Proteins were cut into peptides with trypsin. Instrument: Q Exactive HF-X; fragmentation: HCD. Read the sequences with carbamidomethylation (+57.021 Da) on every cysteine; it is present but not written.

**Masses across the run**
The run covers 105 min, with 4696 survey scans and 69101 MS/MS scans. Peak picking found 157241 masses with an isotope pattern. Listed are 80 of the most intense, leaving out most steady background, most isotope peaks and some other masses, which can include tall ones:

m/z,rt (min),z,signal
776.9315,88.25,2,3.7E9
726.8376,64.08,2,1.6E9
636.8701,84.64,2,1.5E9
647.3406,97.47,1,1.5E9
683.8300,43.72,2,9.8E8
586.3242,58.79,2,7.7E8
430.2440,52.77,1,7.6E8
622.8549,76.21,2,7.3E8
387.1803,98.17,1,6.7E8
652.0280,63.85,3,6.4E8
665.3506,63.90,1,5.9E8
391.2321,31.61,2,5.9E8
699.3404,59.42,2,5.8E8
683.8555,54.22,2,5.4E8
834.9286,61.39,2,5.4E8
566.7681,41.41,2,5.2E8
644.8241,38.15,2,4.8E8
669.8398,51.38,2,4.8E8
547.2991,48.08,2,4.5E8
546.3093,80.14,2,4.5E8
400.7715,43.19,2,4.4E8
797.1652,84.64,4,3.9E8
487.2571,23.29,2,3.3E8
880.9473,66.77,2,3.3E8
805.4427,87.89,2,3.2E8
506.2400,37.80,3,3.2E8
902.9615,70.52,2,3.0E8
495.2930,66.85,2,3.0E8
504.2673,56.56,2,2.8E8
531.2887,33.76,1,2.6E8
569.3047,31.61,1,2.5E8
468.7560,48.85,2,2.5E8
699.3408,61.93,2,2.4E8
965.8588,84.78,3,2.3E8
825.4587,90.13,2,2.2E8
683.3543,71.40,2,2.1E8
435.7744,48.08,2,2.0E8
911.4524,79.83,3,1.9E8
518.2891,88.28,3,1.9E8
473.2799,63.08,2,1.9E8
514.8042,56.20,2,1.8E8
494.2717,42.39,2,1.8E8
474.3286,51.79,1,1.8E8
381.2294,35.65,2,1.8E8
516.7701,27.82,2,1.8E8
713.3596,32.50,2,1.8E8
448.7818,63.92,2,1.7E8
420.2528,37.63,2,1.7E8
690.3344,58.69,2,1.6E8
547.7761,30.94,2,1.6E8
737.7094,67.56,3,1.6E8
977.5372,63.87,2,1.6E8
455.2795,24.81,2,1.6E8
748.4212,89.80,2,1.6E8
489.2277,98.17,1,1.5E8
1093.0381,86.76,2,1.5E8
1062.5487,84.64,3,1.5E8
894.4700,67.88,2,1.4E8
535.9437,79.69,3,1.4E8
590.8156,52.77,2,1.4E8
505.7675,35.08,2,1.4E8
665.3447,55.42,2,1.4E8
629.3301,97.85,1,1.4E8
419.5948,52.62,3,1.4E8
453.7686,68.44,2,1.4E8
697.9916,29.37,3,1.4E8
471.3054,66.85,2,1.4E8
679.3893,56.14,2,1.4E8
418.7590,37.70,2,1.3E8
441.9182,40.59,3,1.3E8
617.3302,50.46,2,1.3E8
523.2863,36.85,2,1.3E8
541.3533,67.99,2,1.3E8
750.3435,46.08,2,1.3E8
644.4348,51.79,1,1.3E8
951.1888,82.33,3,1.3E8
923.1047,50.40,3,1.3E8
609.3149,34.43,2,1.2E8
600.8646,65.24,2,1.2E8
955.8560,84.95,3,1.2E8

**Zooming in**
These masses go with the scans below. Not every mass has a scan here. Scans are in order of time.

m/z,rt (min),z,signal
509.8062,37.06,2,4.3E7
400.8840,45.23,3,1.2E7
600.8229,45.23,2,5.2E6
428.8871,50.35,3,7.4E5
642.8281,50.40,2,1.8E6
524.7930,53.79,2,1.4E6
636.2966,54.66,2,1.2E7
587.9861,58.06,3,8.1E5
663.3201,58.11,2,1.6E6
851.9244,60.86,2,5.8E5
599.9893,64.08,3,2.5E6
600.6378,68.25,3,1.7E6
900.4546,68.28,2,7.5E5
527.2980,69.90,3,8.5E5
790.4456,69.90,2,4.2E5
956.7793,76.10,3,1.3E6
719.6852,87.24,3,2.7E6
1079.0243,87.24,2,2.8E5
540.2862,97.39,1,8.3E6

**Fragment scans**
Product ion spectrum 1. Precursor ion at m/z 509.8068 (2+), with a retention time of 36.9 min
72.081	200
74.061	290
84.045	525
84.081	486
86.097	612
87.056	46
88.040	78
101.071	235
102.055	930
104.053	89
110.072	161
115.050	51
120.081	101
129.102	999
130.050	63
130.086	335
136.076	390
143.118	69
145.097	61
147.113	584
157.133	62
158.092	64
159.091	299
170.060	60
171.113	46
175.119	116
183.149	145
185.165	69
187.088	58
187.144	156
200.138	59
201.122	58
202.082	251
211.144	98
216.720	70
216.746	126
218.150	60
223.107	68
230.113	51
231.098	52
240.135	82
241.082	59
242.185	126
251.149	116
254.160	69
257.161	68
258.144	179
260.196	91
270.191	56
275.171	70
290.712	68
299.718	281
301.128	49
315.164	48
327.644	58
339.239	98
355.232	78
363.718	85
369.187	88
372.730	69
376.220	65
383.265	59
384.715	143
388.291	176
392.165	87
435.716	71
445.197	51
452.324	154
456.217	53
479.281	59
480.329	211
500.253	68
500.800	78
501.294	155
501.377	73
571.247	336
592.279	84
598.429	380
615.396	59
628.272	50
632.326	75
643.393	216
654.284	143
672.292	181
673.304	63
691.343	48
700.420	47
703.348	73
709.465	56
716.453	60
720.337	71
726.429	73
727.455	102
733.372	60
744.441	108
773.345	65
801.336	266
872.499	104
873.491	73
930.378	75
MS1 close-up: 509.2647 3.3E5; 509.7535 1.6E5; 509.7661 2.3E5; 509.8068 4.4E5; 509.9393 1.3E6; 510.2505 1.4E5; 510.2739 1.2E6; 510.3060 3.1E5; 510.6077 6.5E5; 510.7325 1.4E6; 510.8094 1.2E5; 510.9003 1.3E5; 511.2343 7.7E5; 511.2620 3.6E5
Putative IDs:
1) RLPIYTQK 75%
Annotation: y1+ at 147.11 | y2+ at 275.17 | y3+ at 376.22 | b2+ at 270.19 | b4+ at 480.33 | b5+ at 643.39 | b6+ at 744.44 | b7+ at 872.50 | y1-H2O+ at 129.10 | y1-NH3+ at 130.09 | y2-H2O+ at 257.16 | y2-NH3+ at 258.14 | b6-H2O+ at 726.43 | b6-H2O++ at 363.72 | a5+ at 615.40 | p-H2O++ at 500.80 | p-NH3++ at 501.29 | Imm-T at 74.06 | Imm-Q-NH3 at 84.05 | Imm-K-NH3 at 84.08 | Imm-L/I at 86.10 | Imm-Q at 101.07 | Imm-Y at 136.08

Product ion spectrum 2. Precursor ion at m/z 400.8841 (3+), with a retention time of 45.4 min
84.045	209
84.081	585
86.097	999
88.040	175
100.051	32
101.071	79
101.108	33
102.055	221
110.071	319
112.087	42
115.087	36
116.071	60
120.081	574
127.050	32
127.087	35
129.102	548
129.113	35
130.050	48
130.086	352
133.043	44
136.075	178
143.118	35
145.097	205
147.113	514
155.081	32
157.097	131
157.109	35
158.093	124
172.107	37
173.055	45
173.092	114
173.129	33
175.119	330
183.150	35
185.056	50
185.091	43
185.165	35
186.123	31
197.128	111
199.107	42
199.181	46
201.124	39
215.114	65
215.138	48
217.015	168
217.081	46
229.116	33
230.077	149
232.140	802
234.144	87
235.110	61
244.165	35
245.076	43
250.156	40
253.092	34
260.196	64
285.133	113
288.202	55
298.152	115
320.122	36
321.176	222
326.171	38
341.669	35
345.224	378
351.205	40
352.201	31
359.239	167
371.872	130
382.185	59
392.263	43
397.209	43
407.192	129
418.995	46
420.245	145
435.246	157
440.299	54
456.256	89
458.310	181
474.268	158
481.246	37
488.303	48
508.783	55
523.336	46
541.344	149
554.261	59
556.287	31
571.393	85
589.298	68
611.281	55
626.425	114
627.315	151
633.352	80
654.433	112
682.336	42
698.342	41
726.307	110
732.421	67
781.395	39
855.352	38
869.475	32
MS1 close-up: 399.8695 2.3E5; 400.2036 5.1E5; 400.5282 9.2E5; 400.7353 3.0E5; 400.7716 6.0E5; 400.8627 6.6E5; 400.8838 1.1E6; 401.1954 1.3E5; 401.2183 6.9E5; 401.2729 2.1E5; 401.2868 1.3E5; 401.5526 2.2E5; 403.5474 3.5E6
Putative IDs:
1) SPFHVNVVSSK 99%
Annotation: y1+ at 147.11 | y2+ at 234.14 | y3+ at 321.18 | y4+ at 420.25 | y6+ at 633.35 | y7+ at 732.42 | y8+ at 869.48 | y8++ at 435.25 | y9++ at 508.78 | y10+++ at 371.87 | b2+ at 185.09 | b4++ at 235.11 | b6+ at 682.34 | b6++ at 341.67 | b7+ at 781.40 | y1-H2O+ at 129.10 | y1-NH3+ at 130.09 | a2+ at 157.10 | int PFH at 382.19 | Imm-K-NH3 at 84.08 | Imm-K at 101.11 | Imm-H at 110.07 | Imm-F at 120.08

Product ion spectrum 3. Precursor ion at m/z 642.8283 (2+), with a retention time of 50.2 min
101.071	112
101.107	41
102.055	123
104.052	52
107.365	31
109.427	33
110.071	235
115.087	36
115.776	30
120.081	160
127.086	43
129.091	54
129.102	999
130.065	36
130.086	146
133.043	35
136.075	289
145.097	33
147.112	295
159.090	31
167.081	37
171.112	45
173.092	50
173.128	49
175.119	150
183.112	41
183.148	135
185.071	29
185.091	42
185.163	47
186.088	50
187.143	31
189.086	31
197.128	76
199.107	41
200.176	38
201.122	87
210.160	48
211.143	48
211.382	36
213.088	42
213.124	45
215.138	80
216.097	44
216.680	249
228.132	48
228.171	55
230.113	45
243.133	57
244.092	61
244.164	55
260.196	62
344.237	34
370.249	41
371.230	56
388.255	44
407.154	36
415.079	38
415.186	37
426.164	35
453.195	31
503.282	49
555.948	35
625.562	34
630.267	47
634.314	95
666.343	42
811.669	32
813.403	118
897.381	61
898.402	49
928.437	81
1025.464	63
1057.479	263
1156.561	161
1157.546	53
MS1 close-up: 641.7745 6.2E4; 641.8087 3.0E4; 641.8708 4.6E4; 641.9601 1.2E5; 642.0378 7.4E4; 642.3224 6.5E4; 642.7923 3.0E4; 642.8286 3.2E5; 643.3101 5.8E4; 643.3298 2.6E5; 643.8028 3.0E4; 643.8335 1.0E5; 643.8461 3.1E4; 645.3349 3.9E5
Putative IDs:
1) KVEDFYDQIK 99%
Annotation: y1+ at 147.11 | y2+ at 260.20 | y3+ at 388.26 | y4+ at 503.28 | y5+ at 666.34 | y6+ at 813.40 | y7+ at 928.44 | y8+ at 1057.48 | y9+ at 1156.56 | b2+ at 228.17 | b8+ at 1025.46 | y1-H2O+ at 129.10 | y1-NH3+ at 130.09 | y3-NH3+ at 371.23 | b2-H2O+ at 210.16 | b2-NH3+ at 211.14 | a1+ at 101.11 | a2+ at 200.18 | p-NH3++ at 634.31 | int YDQ at 407.15 | int DFY at 426.16 | Imm-Q at 101.07 | Imm-E at 102.06 | Imm-F at 120.08 | Imm-Y at 136.08

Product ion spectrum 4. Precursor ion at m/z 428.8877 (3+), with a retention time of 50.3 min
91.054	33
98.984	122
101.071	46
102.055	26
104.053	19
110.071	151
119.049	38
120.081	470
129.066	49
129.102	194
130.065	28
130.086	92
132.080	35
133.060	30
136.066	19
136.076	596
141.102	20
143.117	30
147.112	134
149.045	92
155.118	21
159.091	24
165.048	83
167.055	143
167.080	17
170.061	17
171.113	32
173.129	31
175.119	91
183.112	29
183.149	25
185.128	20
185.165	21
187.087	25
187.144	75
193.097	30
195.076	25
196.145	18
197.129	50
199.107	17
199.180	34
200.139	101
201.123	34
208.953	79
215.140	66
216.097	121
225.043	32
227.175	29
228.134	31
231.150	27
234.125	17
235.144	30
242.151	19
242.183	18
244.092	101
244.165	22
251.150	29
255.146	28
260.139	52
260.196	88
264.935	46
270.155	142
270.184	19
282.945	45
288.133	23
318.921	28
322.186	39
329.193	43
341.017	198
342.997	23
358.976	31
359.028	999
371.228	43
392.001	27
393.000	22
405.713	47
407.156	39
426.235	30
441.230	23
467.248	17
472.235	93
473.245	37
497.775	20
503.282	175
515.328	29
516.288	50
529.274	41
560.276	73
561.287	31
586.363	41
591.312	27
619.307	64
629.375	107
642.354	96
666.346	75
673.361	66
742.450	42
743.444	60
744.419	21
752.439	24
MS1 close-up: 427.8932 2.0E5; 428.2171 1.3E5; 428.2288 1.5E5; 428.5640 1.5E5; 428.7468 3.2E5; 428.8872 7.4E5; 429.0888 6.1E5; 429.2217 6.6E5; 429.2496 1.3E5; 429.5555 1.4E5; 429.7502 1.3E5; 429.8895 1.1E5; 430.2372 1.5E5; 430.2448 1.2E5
The same neutral mass as scan 3, in a different charge state and at about the same time. Shared peaks include that scan's y1+, y2+, y4+ and y5+.
Putative IDs:
1) KVEDFYDQIK 98%
Annotation: y1+ at 147.11 | y2+ at 260.20 | y4+ at 503.28 | y5+ at 666.35 | b4+ at 472.24 | b5+ at 619.31 | y1-H2O+ at 129.10 | y1-NH3+ at 130.09 | y2-H2O+ at 242.18 | y3-NH3+ at 371.23 | a5+ at 591.31 | int YDQ at 407.16 | Imm-Q at 101.07 | Imm-E at 102.06 | Imm-F at 120.08 | Imm-Y at 136.08

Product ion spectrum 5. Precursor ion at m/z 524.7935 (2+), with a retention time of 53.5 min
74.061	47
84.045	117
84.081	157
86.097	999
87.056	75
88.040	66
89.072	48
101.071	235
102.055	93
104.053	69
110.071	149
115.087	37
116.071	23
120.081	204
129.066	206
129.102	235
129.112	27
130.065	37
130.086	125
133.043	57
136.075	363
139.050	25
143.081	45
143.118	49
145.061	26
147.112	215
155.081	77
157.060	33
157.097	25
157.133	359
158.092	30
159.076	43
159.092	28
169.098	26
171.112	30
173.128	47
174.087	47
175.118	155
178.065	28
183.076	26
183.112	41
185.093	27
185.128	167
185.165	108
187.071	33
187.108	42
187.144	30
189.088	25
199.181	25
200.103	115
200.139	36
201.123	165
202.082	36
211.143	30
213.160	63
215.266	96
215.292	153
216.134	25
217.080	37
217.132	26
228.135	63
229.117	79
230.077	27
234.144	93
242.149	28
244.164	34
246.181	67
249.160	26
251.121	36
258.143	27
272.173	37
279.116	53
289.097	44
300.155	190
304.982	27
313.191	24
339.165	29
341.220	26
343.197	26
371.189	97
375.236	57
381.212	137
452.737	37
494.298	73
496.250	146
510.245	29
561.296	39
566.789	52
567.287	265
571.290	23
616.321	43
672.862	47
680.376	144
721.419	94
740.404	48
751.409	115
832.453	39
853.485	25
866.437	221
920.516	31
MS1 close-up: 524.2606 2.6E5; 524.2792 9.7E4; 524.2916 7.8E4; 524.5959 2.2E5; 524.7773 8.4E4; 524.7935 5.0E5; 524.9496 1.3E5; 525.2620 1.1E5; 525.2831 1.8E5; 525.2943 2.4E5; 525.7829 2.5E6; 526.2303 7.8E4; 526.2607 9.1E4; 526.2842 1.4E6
Putative IDs:
1) GAAQNILFSK 90%
Annotation: y1+ at 147.11 | y2+ at 234.14 | y3+ at 381.21 | y4+ at 494.30 | y6+ at 721.42 | y8+ at 920.52 | b2+ at 129.07 | b3+ at 200.10 | y1-H2O+ at 129.10 | y1-NH3+ at 130.09 | y2-H2O+ at 216.13 | y7-NH3+ at 832.45 | a2+ at 101.07 | int NIL at 341.22 | Imm-Q-NH3 at 84.05 | Imm-K-NH3 at 84.08 | Imm-L/I at 86.10 | Imm-N at 87.06 | Imm-F at 120.08

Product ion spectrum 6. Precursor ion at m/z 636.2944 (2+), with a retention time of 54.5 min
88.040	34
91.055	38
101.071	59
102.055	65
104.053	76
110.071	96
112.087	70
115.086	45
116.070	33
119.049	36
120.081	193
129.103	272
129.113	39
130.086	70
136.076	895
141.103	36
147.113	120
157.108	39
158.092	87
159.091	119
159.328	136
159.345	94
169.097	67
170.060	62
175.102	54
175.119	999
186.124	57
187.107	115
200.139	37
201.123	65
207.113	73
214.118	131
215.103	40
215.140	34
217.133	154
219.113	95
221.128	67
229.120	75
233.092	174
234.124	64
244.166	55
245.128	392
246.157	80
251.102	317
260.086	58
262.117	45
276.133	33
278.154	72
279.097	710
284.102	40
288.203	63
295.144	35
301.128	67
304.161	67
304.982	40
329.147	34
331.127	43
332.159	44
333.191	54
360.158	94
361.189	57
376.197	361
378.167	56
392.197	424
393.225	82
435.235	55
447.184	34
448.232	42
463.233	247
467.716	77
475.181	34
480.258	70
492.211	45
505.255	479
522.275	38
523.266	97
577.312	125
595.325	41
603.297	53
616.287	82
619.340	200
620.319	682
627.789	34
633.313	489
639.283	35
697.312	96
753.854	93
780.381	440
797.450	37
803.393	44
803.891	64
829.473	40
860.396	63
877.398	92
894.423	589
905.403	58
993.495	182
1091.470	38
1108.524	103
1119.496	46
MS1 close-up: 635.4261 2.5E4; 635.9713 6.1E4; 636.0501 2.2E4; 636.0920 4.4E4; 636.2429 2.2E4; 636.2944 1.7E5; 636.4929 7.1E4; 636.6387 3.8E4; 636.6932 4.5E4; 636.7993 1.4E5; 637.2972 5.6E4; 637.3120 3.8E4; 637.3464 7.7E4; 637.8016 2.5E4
Putative IDs:
1) YDVNFQGCIR 99%
Annotation: y1+ at 175.12 | y2+ at 288.20 | y3+ at 448.23 | y4+ at 505.26 | y5+ at 633.31 | y6+ at 780.38 | y7+ at 894.42 | y8+ at 993.50 | y9+ at 1108.52 | b2+ at 279.10 | b3+ at 378.17 | b4+ at 492.21 | b5+ at 639.28 | y1-H2O+ at 157.11 | y1-NH3+ at 158.09 | y5-NH3+ at 616.29 | y7-NH3+ at 877.40 | b3-H2O+ at 360.16 | b4-NH3+ at 475.18 | a2+ at 251.10 | int VN-CO at 186.12 | int DV-CO at 187.11 | int VN at 214.12 | int DV at 215.10 | int NF-CO at 234.12 | int NF at 262.12 | int FQ at 276.13 | int DVN at 329.15 | int VNF at 361.19 | Imm-D at 88.04 | Imm-Q at 101.07 | Imm-R-NH3 at 112.09 | Imm-F at 120.08 | Imm-R at 129.11 | Imm-Y at 136.08

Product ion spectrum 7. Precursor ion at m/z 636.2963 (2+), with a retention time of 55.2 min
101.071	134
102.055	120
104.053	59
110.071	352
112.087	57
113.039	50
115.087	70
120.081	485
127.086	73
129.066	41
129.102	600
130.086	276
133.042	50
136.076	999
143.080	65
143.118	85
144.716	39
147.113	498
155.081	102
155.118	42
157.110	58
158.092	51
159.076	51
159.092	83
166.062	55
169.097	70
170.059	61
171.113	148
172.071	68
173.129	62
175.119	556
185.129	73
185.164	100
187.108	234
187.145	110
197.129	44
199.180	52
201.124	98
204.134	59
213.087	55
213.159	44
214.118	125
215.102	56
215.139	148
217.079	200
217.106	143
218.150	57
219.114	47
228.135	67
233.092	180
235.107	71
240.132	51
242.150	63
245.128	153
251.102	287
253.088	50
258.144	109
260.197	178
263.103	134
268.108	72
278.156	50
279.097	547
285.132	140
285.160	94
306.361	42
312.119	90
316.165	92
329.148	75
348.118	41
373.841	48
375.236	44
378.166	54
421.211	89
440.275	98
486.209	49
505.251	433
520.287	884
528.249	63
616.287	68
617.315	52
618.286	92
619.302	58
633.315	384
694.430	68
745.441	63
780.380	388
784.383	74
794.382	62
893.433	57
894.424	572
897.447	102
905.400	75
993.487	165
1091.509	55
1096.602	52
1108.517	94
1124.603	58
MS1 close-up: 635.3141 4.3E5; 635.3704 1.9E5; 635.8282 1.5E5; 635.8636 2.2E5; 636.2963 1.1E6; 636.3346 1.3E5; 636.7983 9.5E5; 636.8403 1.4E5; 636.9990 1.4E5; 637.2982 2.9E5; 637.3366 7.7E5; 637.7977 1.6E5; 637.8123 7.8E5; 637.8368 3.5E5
Same precursor as scan 6. Shared peaks include that scan's b3+, y1+, y4+, y5+, y6+, y7+, y8+ and y9+.
Putative IDs:
1) YDVNFQGCIR 99%
Annotation: y1+ at 175.12 | y4+ at 505.25 | y5+ at 633.32 | y6+ at 780.38 | y7+ at 894.42 | y8+ at 993.49 | y9+ at 1108.52 | b2+ at 279.10 | b3+ at 378.17 | y1-H2O+ at 157.11 | y1-NH3+ at 158.09 | y5-NH3+ at 616.29 | a2+ at 251.10 | Imm-Q at 101.07 | Imm-R-NH3 at 112.09 | Imm-F at 120.08 | Imm-C(cam) at 133.04 | Imm-Y at 136.08

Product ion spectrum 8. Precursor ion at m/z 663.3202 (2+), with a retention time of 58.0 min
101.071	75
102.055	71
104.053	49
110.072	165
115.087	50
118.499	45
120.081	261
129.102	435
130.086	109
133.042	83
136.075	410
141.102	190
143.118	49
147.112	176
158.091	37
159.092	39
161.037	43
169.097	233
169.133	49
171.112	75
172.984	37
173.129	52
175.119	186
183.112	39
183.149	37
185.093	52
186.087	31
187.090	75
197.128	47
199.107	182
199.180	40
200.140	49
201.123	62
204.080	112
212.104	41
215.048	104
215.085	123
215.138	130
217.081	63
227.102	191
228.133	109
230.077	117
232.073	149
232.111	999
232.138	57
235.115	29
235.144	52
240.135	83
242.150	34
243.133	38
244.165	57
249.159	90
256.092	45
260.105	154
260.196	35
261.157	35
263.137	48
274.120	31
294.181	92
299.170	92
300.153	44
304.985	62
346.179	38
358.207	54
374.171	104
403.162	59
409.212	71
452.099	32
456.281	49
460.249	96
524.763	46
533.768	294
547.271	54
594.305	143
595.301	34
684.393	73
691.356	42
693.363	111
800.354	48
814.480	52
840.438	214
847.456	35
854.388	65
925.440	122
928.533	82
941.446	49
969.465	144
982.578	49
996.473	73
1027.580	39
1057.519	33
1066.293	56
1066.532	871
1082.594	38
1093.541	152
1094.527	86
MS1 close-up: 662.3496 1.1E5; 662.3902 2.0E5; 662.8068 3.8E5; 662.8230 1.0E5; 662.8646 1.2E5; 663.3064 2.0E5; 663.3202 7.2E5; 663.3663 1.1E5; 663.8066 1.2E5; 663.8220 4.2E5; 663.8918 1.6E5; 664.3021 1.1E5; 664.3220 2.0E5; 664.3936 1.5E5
Putative IDs:
1) CVPEFVNAAYR 99%
Annotation: y1+ at 175.12 | y3+ at 409.21 | y5+ at 594.31 | y6+ at 693.36 | y7+ at 840.44 | y8+ at 969.47 | y9+ at 1066.53 | y9++ at 533.77 | b2+ at 260.11 | y1-NH3+ at 158.09 | y9-H2O++ at 524.76 | a1+ at 133.04 | a2+ at 232.11 | int PEF at 374.17 | Imm-E at 102.06 | Imm-F at 120.08 | Imm-Y at 136.08

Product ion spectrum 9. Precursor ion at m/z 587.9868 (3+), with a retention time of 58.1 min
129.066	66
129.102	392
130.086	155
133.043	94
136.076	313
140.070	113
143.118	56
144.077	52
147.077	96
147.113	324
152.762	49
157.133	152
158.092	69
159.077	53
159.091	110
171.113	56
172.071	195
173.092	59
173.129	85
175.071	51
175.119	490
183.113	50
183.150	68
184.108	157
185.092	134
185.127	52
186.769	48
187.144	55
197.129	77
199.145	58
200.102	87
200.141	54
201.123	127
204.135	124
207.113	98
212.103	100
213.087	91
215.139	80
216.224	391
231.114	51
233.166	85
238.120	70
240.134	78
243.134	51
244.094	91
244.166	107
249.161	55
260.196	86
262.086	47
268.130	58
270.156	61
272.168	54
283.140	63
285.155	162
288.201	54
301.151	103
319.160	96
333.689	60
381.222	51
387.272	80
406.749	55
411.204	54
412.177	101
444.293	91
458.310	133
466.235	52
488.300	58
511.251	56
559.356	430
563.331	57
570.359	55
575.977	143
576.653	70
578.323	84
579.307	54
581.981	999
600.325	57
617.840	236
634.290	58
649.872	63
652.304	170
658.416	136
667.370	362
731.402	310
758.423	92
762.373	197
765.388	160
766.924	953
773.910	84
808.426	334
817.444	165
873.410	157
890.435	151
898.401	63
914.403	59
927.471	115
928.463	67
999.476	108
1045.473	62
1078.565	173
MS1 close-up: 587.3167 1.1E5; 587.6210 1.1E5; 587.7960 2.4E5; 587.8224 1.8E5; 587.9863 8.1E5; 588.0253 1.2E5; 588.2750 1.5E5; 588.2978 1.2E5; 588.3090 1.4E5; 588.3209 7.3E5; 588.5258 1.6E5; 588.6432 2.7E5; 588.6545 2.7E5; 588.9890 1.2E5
Putative IDs:
1) QTAQVRPYCVTAVLR 99%
Annotation: y1+ at 175.12 | y2+ at 288.20 | y3+ at 387.27 | y4+ at 458.31 | y5+ at 559.36 | y6+ at 658.42 | y9+ at 1078.57 | y10++ at 617.84 | y11++ at 667.37 | y12++ at 731.40 | y13++ at 766.92 | y14++ at 817.44 | b3+ at 301.15 | y1-NH3+ at 158.09 | b2-H2O+ at 212.10 | b2-NH3+ at 213.09 | b3-H2O+ at 283.14 | b4-H2O+ at 411.20 | b4-NH3+ at 412.18 | b5-NH3+ at 511.25 | b6-H2O++ at 333.69 | b8-NH3+ at 927.47 | p-H2O+++ at 581.98 | int AV-CO at 143.12 | int AV at 171.11 | int TA at 173.09 | int VT-CO at 173.13 | int VT-H2O at 183.11 | int AQ at 200.10 | int VT at 201.12 | Imm-C(cam) at 133.04 | Imm-Y at 136.08

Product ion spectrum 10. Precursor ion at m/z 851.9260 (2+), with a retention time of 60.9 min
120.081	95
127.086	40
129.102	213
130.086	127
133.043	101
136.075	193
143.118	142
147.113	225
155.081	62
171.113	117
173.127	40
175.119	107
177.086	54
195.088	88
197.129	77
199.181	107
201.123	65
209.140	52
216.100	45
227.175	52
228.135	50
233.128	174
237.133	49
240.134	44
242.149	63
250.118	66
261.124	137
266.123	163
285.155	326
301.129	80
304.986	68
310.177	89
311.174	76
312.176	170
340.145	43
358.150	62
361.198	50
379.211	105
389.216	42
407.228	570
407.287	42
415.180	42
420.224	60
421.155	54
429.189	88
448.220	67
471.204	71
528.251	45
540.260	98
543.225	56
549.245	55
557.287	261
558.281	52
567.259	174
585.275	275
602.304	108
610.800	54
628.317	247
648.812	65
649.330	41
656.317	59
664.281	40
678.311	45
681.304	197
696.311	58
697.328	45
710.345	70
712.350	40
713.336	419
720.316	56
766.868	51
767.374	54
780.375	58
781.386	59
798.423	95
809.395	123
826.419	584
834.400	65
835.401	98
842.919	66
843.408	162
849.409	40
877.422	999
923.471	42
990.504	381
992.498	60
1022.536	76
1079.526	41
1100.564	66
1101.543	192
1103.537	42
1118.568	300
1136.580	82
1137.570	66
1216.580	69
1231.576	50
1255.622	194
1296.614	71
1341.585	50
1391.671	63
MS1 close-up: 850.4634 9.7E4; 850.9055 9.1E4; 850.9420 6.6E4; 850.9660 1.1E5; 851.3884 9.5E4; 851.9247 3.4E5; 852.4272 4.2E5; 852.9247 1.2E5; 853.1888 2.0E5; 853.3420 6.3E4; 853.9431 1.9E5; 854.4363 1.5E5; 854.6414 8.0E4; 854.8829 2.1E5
Putative IDs:
1) GLNYHQLPVNCPYK 99%
Annotation: y1+ at 147.11 | y2+ at 310.18 | y3+ at 407.23 | y4+ at 567.26 | y5+ at 681.30 | y6+ at 780.38 | y7+ at 877.42 | y8+ at 990.50 | y9+ at 1118.57 | y10+ at 1255.62 | y10++ at 628.32 | y12++ at 766.87 | b2+ at 171.11 | b3+ at 285.16 | b4+ at 448.22 | b5+ at 585.28 | b6+ at 713.34 | b7+ at 826.42 | b8+ at 923.47 | b9+ at 1022.54 | b10+ at 1136.58 | b11+ at 1296.61 | b11++ at 648.81 | b12++ at 697.33 | y1-H2O+ at 129.10 | y1-NH3+ at 130.09 | y3-H2O+ at 389.22 | y4-H2O+ at 549.25 | y5-NH3+ at 664.28 | y9-NH3+ at 1101.54 | b6-NH3+ at 696.31 | b7-NH3+ at 809.40 | a2+ at 143.12 | a4+ at 420.22 | a7+ at 798.42 | p-H2O++ at 842.92 | p-NH3++ at 843.41 | int PV at 197.13 | int LN at 228.14 | int PY-CO at 233.13 | int QL at 242.15 | int PY at 261.12 | int HQ at 266.12 | int YH at 301.13 | int PVN at 311.17 | int HQL at 379.21 | int CPY at 421.16 | int YHQ at 429.19 | int PVNC at 471.20 | Imm-C(cam) at 133.04 | Imm-Y at 136.08 | y12++ M+1 at 767.37

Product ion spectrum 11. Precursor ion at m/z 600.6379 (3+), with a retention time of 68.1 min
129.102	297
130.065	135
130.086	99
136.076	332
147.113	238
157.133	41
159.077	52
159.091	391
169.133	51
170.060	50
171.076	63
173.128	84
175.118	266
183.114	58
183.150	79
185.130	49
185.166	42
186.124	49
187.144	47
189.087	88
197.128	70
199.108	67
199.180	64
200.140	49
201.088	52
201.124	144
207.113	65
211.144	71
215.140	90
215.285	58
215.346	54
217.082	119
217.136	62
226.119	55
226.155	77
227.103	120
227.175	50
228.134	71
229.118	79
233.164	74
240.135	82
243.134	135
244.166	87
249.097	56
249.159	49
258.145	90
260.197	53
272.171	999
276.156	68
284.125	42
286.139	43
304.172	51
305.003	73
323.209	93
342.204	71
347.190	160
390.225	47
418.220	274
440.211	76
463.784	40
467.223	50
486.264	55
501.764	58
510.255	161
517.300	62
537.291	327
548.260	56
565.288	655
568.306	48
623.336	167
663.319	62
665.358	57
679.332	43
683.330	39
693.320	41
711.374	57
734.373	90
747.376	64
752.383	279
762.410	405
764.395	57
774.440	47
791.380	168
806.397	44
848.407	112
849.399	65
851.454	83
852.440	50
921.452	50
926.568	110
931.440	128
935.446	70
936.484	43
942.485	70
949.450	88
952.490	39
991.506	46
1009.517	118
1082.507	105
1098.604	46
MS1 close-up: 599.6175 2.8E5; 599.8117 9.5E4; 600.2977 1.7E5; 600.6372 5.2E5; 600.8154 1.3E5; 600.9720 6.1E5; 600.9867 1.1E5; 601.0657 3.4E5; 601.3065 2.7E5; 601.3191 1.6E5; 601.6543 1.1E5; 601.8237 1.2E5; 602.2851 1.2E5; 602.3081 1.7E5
Putative IDs:
1) RFNFPEGTVELYAEK 99%
Annotation: y1+ at 147.11 | y2+ at 276.16 | y3+ at 347.19 | y4+ at 510.26 | y5+ at 623.34 | y6+ at 752.38 | y7+ at 851.45 | y8+ at 952.49 | y9+ at 1009.52 | b2+ at 304.17 | b3+ at 418.22 | b4+ at 565.29 | b6+ at 791.38 | b7+ at 848.41 | b8+ at 949.45 | y1-H2O+ at 129.10 | y1-NH3+ at 130.09 | y2-H2O+ at 258.15 | y6-H2O+ at 734.37 | y9-H2O+ at 991.51 | y12-NH3++ at 683.33 | b4-NH3+ at 548.26 | b8-H2O+ at 931.44 | a3+ at 390.23 | a4+ at 537.29 | a8+ at 921.45 | int PEG at 284.13 | int VEL at 342.20 | Imm-Y at 136.08

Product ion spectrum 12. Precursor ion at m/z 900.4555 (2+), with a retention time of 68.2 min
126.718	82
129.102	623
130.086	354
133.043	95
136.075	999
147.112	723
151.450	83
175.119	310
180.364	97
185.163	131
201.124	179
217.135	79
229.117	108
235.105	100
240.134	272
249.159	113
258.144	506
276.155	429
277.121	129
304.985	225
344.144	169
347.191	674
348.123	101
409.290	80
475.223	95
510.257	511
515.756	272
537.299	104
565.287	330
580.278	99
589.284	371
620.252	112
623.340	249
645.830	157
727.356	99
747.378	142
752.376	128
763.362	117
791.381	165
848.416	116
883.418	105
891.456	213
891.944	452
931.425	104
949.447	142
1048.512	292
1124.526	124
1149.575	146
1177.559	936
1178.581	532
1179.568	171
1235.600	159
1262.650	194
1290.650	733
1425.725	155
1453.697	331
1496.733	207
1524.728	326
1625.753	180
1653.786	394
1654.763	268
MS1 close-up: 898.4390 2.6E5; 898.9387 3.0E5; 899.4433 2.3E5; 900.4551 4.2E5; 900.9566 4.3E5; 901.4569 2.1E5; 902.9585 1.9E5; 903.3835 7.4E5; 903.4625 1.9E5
The same neutral mass as scan 11, at another charge and at about the same time. The peaks in common include scan 11's b7+, b8+, y1+, y2+, y3+, y4+, y5+ and y6+.
Putative IDs:
1) RFNFPEGTVELYAEK 99%
Annotation: y1+ at 147.11 | y2+ at 276.16 | y3+ at 347.19 | y4+ at 510.26 | y5+ at 623.34 | y6+ at 752.38 | y11+ at 1235.60 | y13+ at 1496.73 | b4+ at 565.29 | b6+ at 791.38 | b7+ at 848.42 | b8+ at 949.45 | b8++ at 475.22 | b9+ at 1048.51 | b10+ at 1177.56 | b10++ at 589.28 | b11+ at 1290.65 | b11++ at 645.83 | b12+ at 1453.70 | b12++ at 727.36 | b13+ at 1524.73 | b14+ at 1653.79 | y1-H2O+ at 129.10 | y1-NH3+ at 130.09 | y2-H2O+ at 258.14 | y14-H2O+ at 1625.75 | b8-H2O+ at 931.43 | b9-H2O++ at 515.76 | b10-H2O++ at 580.28 | a11+ at 1262.65 | p-H2O++ at 891.46 | p-NH3++ at 891.94 | int TV at 201.12 | int VE at 229.12 | int YA at 235.11 | Imm-Y at 136.08

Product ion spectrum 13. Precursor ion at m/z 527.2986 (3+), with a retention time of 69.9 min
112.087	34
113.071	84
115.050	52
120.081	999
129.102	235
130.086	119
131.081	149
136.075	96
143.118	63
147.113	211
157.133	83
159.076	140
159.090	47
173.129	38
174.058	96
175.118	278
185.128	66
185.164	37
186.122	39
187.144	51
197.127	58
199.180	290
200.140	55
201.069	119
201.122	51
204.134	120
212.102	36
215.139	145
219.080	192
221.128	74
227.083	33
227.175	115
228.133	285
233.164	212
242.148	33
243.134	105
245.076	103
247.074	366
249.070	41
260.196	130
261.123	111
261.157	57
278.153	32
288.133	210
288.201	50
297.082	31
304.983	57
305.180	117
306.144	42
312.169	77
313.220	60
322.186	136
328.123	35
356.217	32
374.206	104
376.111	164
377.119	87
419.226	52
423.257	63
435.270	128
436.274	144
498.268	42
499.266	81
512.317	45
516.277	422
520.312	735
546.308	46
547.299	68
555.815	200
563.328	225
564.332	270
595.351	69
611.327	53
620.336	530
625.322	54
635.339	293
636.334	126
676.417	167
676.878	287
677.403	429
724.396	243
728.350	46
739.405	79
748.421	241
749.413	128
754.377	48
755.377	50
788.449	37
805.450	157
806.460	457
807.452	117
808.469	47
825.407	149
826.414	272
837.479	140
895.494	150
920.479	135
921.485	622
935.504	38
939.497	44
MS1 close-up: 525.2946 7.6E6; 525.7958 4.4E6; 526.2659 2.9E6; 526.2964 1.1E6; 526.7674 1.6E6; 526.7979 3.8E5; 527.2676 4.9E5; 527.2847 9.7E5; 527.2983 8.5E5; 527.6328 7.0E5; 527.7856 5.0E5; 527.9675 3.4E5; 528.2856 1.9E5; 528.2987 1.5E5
Putative IDs:
1) GGLIELLRPDPNTGK 99%
Annotation: y1+ at 147.11 | y2+ at 204.13 | y3+ at 305.18 | y4+ at 419.23 | y5+ at 516.28 | y7+ at 728.35 | y9++ at 499.27 | y10++ at 555.82 | y11++ at 620.34 | y12++ at 676.88 | b2+ at 115.05 | b3+ at 228.13 | y1-H2O+ at 129.10 | y1-NH3+ at 130.09 | y2-H2O+ at 186.12 | y5-H2O+ at 498.27 | y10-NH3++ at 547.30 | y11-H2O++ at 611.33 | a3+ at 200.14 | Imm-R-NH3 at 112.09
Apparently also in the isolation window: MDELQLFR (2+), giving y1+ at 175.12 | b2+ at 247.07 | y2+ at 322.19 | y3+ at 435.27 | y4+ at 563.33 | y5+ at 676.42 | y6+ at 805.45 | y7+ at 920.48

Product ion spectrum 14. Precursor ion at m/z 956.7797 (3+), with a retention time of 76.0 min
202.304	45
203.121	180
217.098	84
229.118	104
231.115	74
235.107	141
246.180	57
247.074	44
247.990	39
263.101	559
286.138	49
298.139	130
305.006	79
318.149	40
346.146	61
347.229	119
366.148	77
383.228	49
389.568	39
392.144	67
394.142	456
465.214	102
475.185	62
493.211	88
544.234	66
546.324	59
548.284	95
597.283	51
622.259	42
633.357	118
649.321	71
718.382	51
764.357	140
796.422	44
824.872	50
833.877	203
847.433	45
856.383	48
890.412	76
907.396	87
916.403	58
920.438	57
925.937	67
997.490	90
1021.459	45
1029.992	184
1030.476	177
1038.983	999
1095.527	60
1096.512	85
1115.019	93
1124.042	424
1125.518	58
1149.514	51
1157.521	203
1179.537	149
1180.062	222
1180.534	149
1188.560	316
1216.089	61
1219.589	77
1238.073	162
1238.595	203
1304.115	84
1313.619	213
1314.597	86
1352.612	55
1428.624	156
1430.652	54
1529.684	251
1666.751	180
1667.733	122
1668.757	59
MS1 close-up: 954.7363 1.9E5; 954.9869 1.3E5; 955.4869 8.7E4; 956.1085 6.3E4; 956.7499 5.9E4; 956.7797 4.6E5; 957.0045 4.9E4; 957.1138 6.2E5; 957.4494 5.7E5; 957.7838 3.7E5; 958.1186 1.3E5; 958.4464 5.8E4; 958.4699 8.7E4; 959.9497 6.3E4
Putative IDs:
1) FDMVEGLPEALHTDGVCSNYSAQTVK 99%
Annotation: y2+ at 246.18 | y3+ at 347.23 | y5+ at 546.32 | y6+ at 633.36 | y7+ at 796.42 | y9+ at 997.49 | y10+ at 1157.52 | y12+ at 1313.62 | y13+ at 1428.62 | y14+ at 1529.68 | y15+ at 1666.75 | y15++ at 833.88 | y16++ at 890.41 | y17++ at 925.94 | y19++ at 1038.98 | y20++ at 1095.53 | y21++ at 1124.04 | y22++ at 1188.56 | y23++ at 1238.07 | b2+ at 263.10 | b3+ at 394.14 | b4+ at 493.21 | b5+ at 622.26 | y11-H2O+ at 1238.60 | y15-H2O++ at 824.87 | y19-H2O++ at 1029.99 | y19-NH3++ at 1030.48 | y21-H2O++ at 1115.02 | y22-H2O++ at 1179.54 | y22-NH3++ at 1180.06 | b25-H2O++ at 1352.61 | a2+ at 235.11 | a3+ at 366.15 | a4+ at 465.21 | int MV-CO at 203.12 | int VE at 229.12 | int MV at 231.12 | int DM at 247.07 | int VEG at 286.14 | int PEA at 298.14 | int DMV at 346.15 | int DMVE at 475.19 | int PEALH at 548.28

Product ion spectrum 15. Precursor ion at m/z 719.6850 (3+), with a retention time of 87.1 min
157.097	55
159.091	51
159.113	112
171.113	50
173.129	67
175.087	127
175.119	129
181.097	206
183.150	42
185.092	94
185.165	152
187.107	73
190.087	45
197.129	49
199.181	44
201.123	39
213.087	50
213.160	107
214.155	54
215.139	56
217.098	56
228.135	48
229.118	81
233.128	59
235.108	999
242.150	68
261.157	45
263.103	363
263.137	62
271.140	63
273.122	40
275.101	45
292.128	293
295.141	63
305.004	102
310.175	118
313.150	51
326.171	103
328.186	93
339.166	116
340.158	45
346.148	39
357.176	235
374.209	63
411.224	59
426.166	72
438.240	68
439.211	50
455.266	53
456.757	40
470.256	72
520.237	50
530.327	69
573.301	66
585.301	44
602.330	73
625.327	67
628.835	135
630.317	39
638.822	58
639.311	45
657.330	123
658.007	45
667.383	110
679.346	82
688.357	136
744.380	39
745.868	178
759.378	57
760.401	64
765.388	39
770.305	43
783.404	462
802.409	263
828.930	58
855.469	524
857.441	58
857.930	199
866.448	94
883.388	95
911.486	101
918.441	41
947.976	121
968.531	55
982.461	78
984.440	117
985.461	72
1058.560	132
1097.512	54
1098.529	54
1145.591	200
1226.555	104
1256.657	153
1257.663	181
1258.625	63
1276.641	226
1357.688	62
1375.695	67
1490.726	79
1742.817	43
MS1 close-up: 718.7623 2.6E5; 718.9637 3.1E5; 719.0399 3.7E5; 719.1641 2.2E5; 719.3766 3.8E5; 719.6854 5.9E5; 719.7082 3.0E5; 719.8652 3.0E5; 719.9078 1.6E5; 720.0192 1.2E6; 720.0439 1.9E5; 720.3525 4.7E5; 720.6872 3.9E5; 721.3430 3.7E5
Putative IDs: unidentified

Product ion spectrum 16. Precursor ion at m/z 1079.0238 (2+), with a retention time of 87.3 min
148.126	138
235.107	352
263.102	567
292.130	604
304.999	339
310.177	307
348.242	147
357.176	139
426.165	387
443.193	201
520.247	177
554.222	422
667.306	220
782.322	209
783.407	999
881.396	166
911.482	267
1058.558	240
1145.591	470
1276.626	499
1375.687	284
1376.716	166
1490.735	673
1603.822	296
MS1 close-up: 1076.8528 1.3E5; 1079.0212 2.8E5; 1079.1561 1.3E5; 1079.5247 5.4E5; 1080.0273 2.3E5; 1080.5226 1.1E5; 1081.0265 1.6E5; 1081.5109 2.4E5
Putative IDs: no reliable match

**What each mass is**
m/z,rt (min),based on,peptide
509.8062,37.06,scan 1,RLPIYTQK (uncertain)
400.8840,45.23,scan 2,SPFHVNVVSSK
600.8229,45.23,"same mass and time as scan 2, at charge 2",SPFHVNVVSSK
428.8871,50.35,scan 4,KVEDFYDQIK
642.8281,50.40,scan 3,KVEDFYDQIK
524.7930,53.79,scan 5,GAAQNILFSK
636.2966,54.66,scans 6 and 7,YDVNFQGCIR
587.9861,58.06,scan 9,QTAQVRPYCVTAVLR
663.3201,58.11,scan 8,CVPEFVNAAYR
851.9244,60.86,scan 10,GLNYHQLPVNCPYK
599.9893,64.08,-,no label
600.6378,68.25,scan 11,RFNFPEGTVELYAEK
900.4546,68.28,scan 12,RFNFPEGTVELYAEK
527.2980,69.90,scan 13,GGLIELLRPDPNTGK
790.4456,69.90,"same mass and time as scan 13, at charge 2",GGLIELLRPDPNTGK
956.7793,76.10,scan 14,FDMVEGLPEALHTDGVCSNYSAQTVK
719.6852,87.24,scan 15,no label
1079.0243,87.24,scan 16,no label
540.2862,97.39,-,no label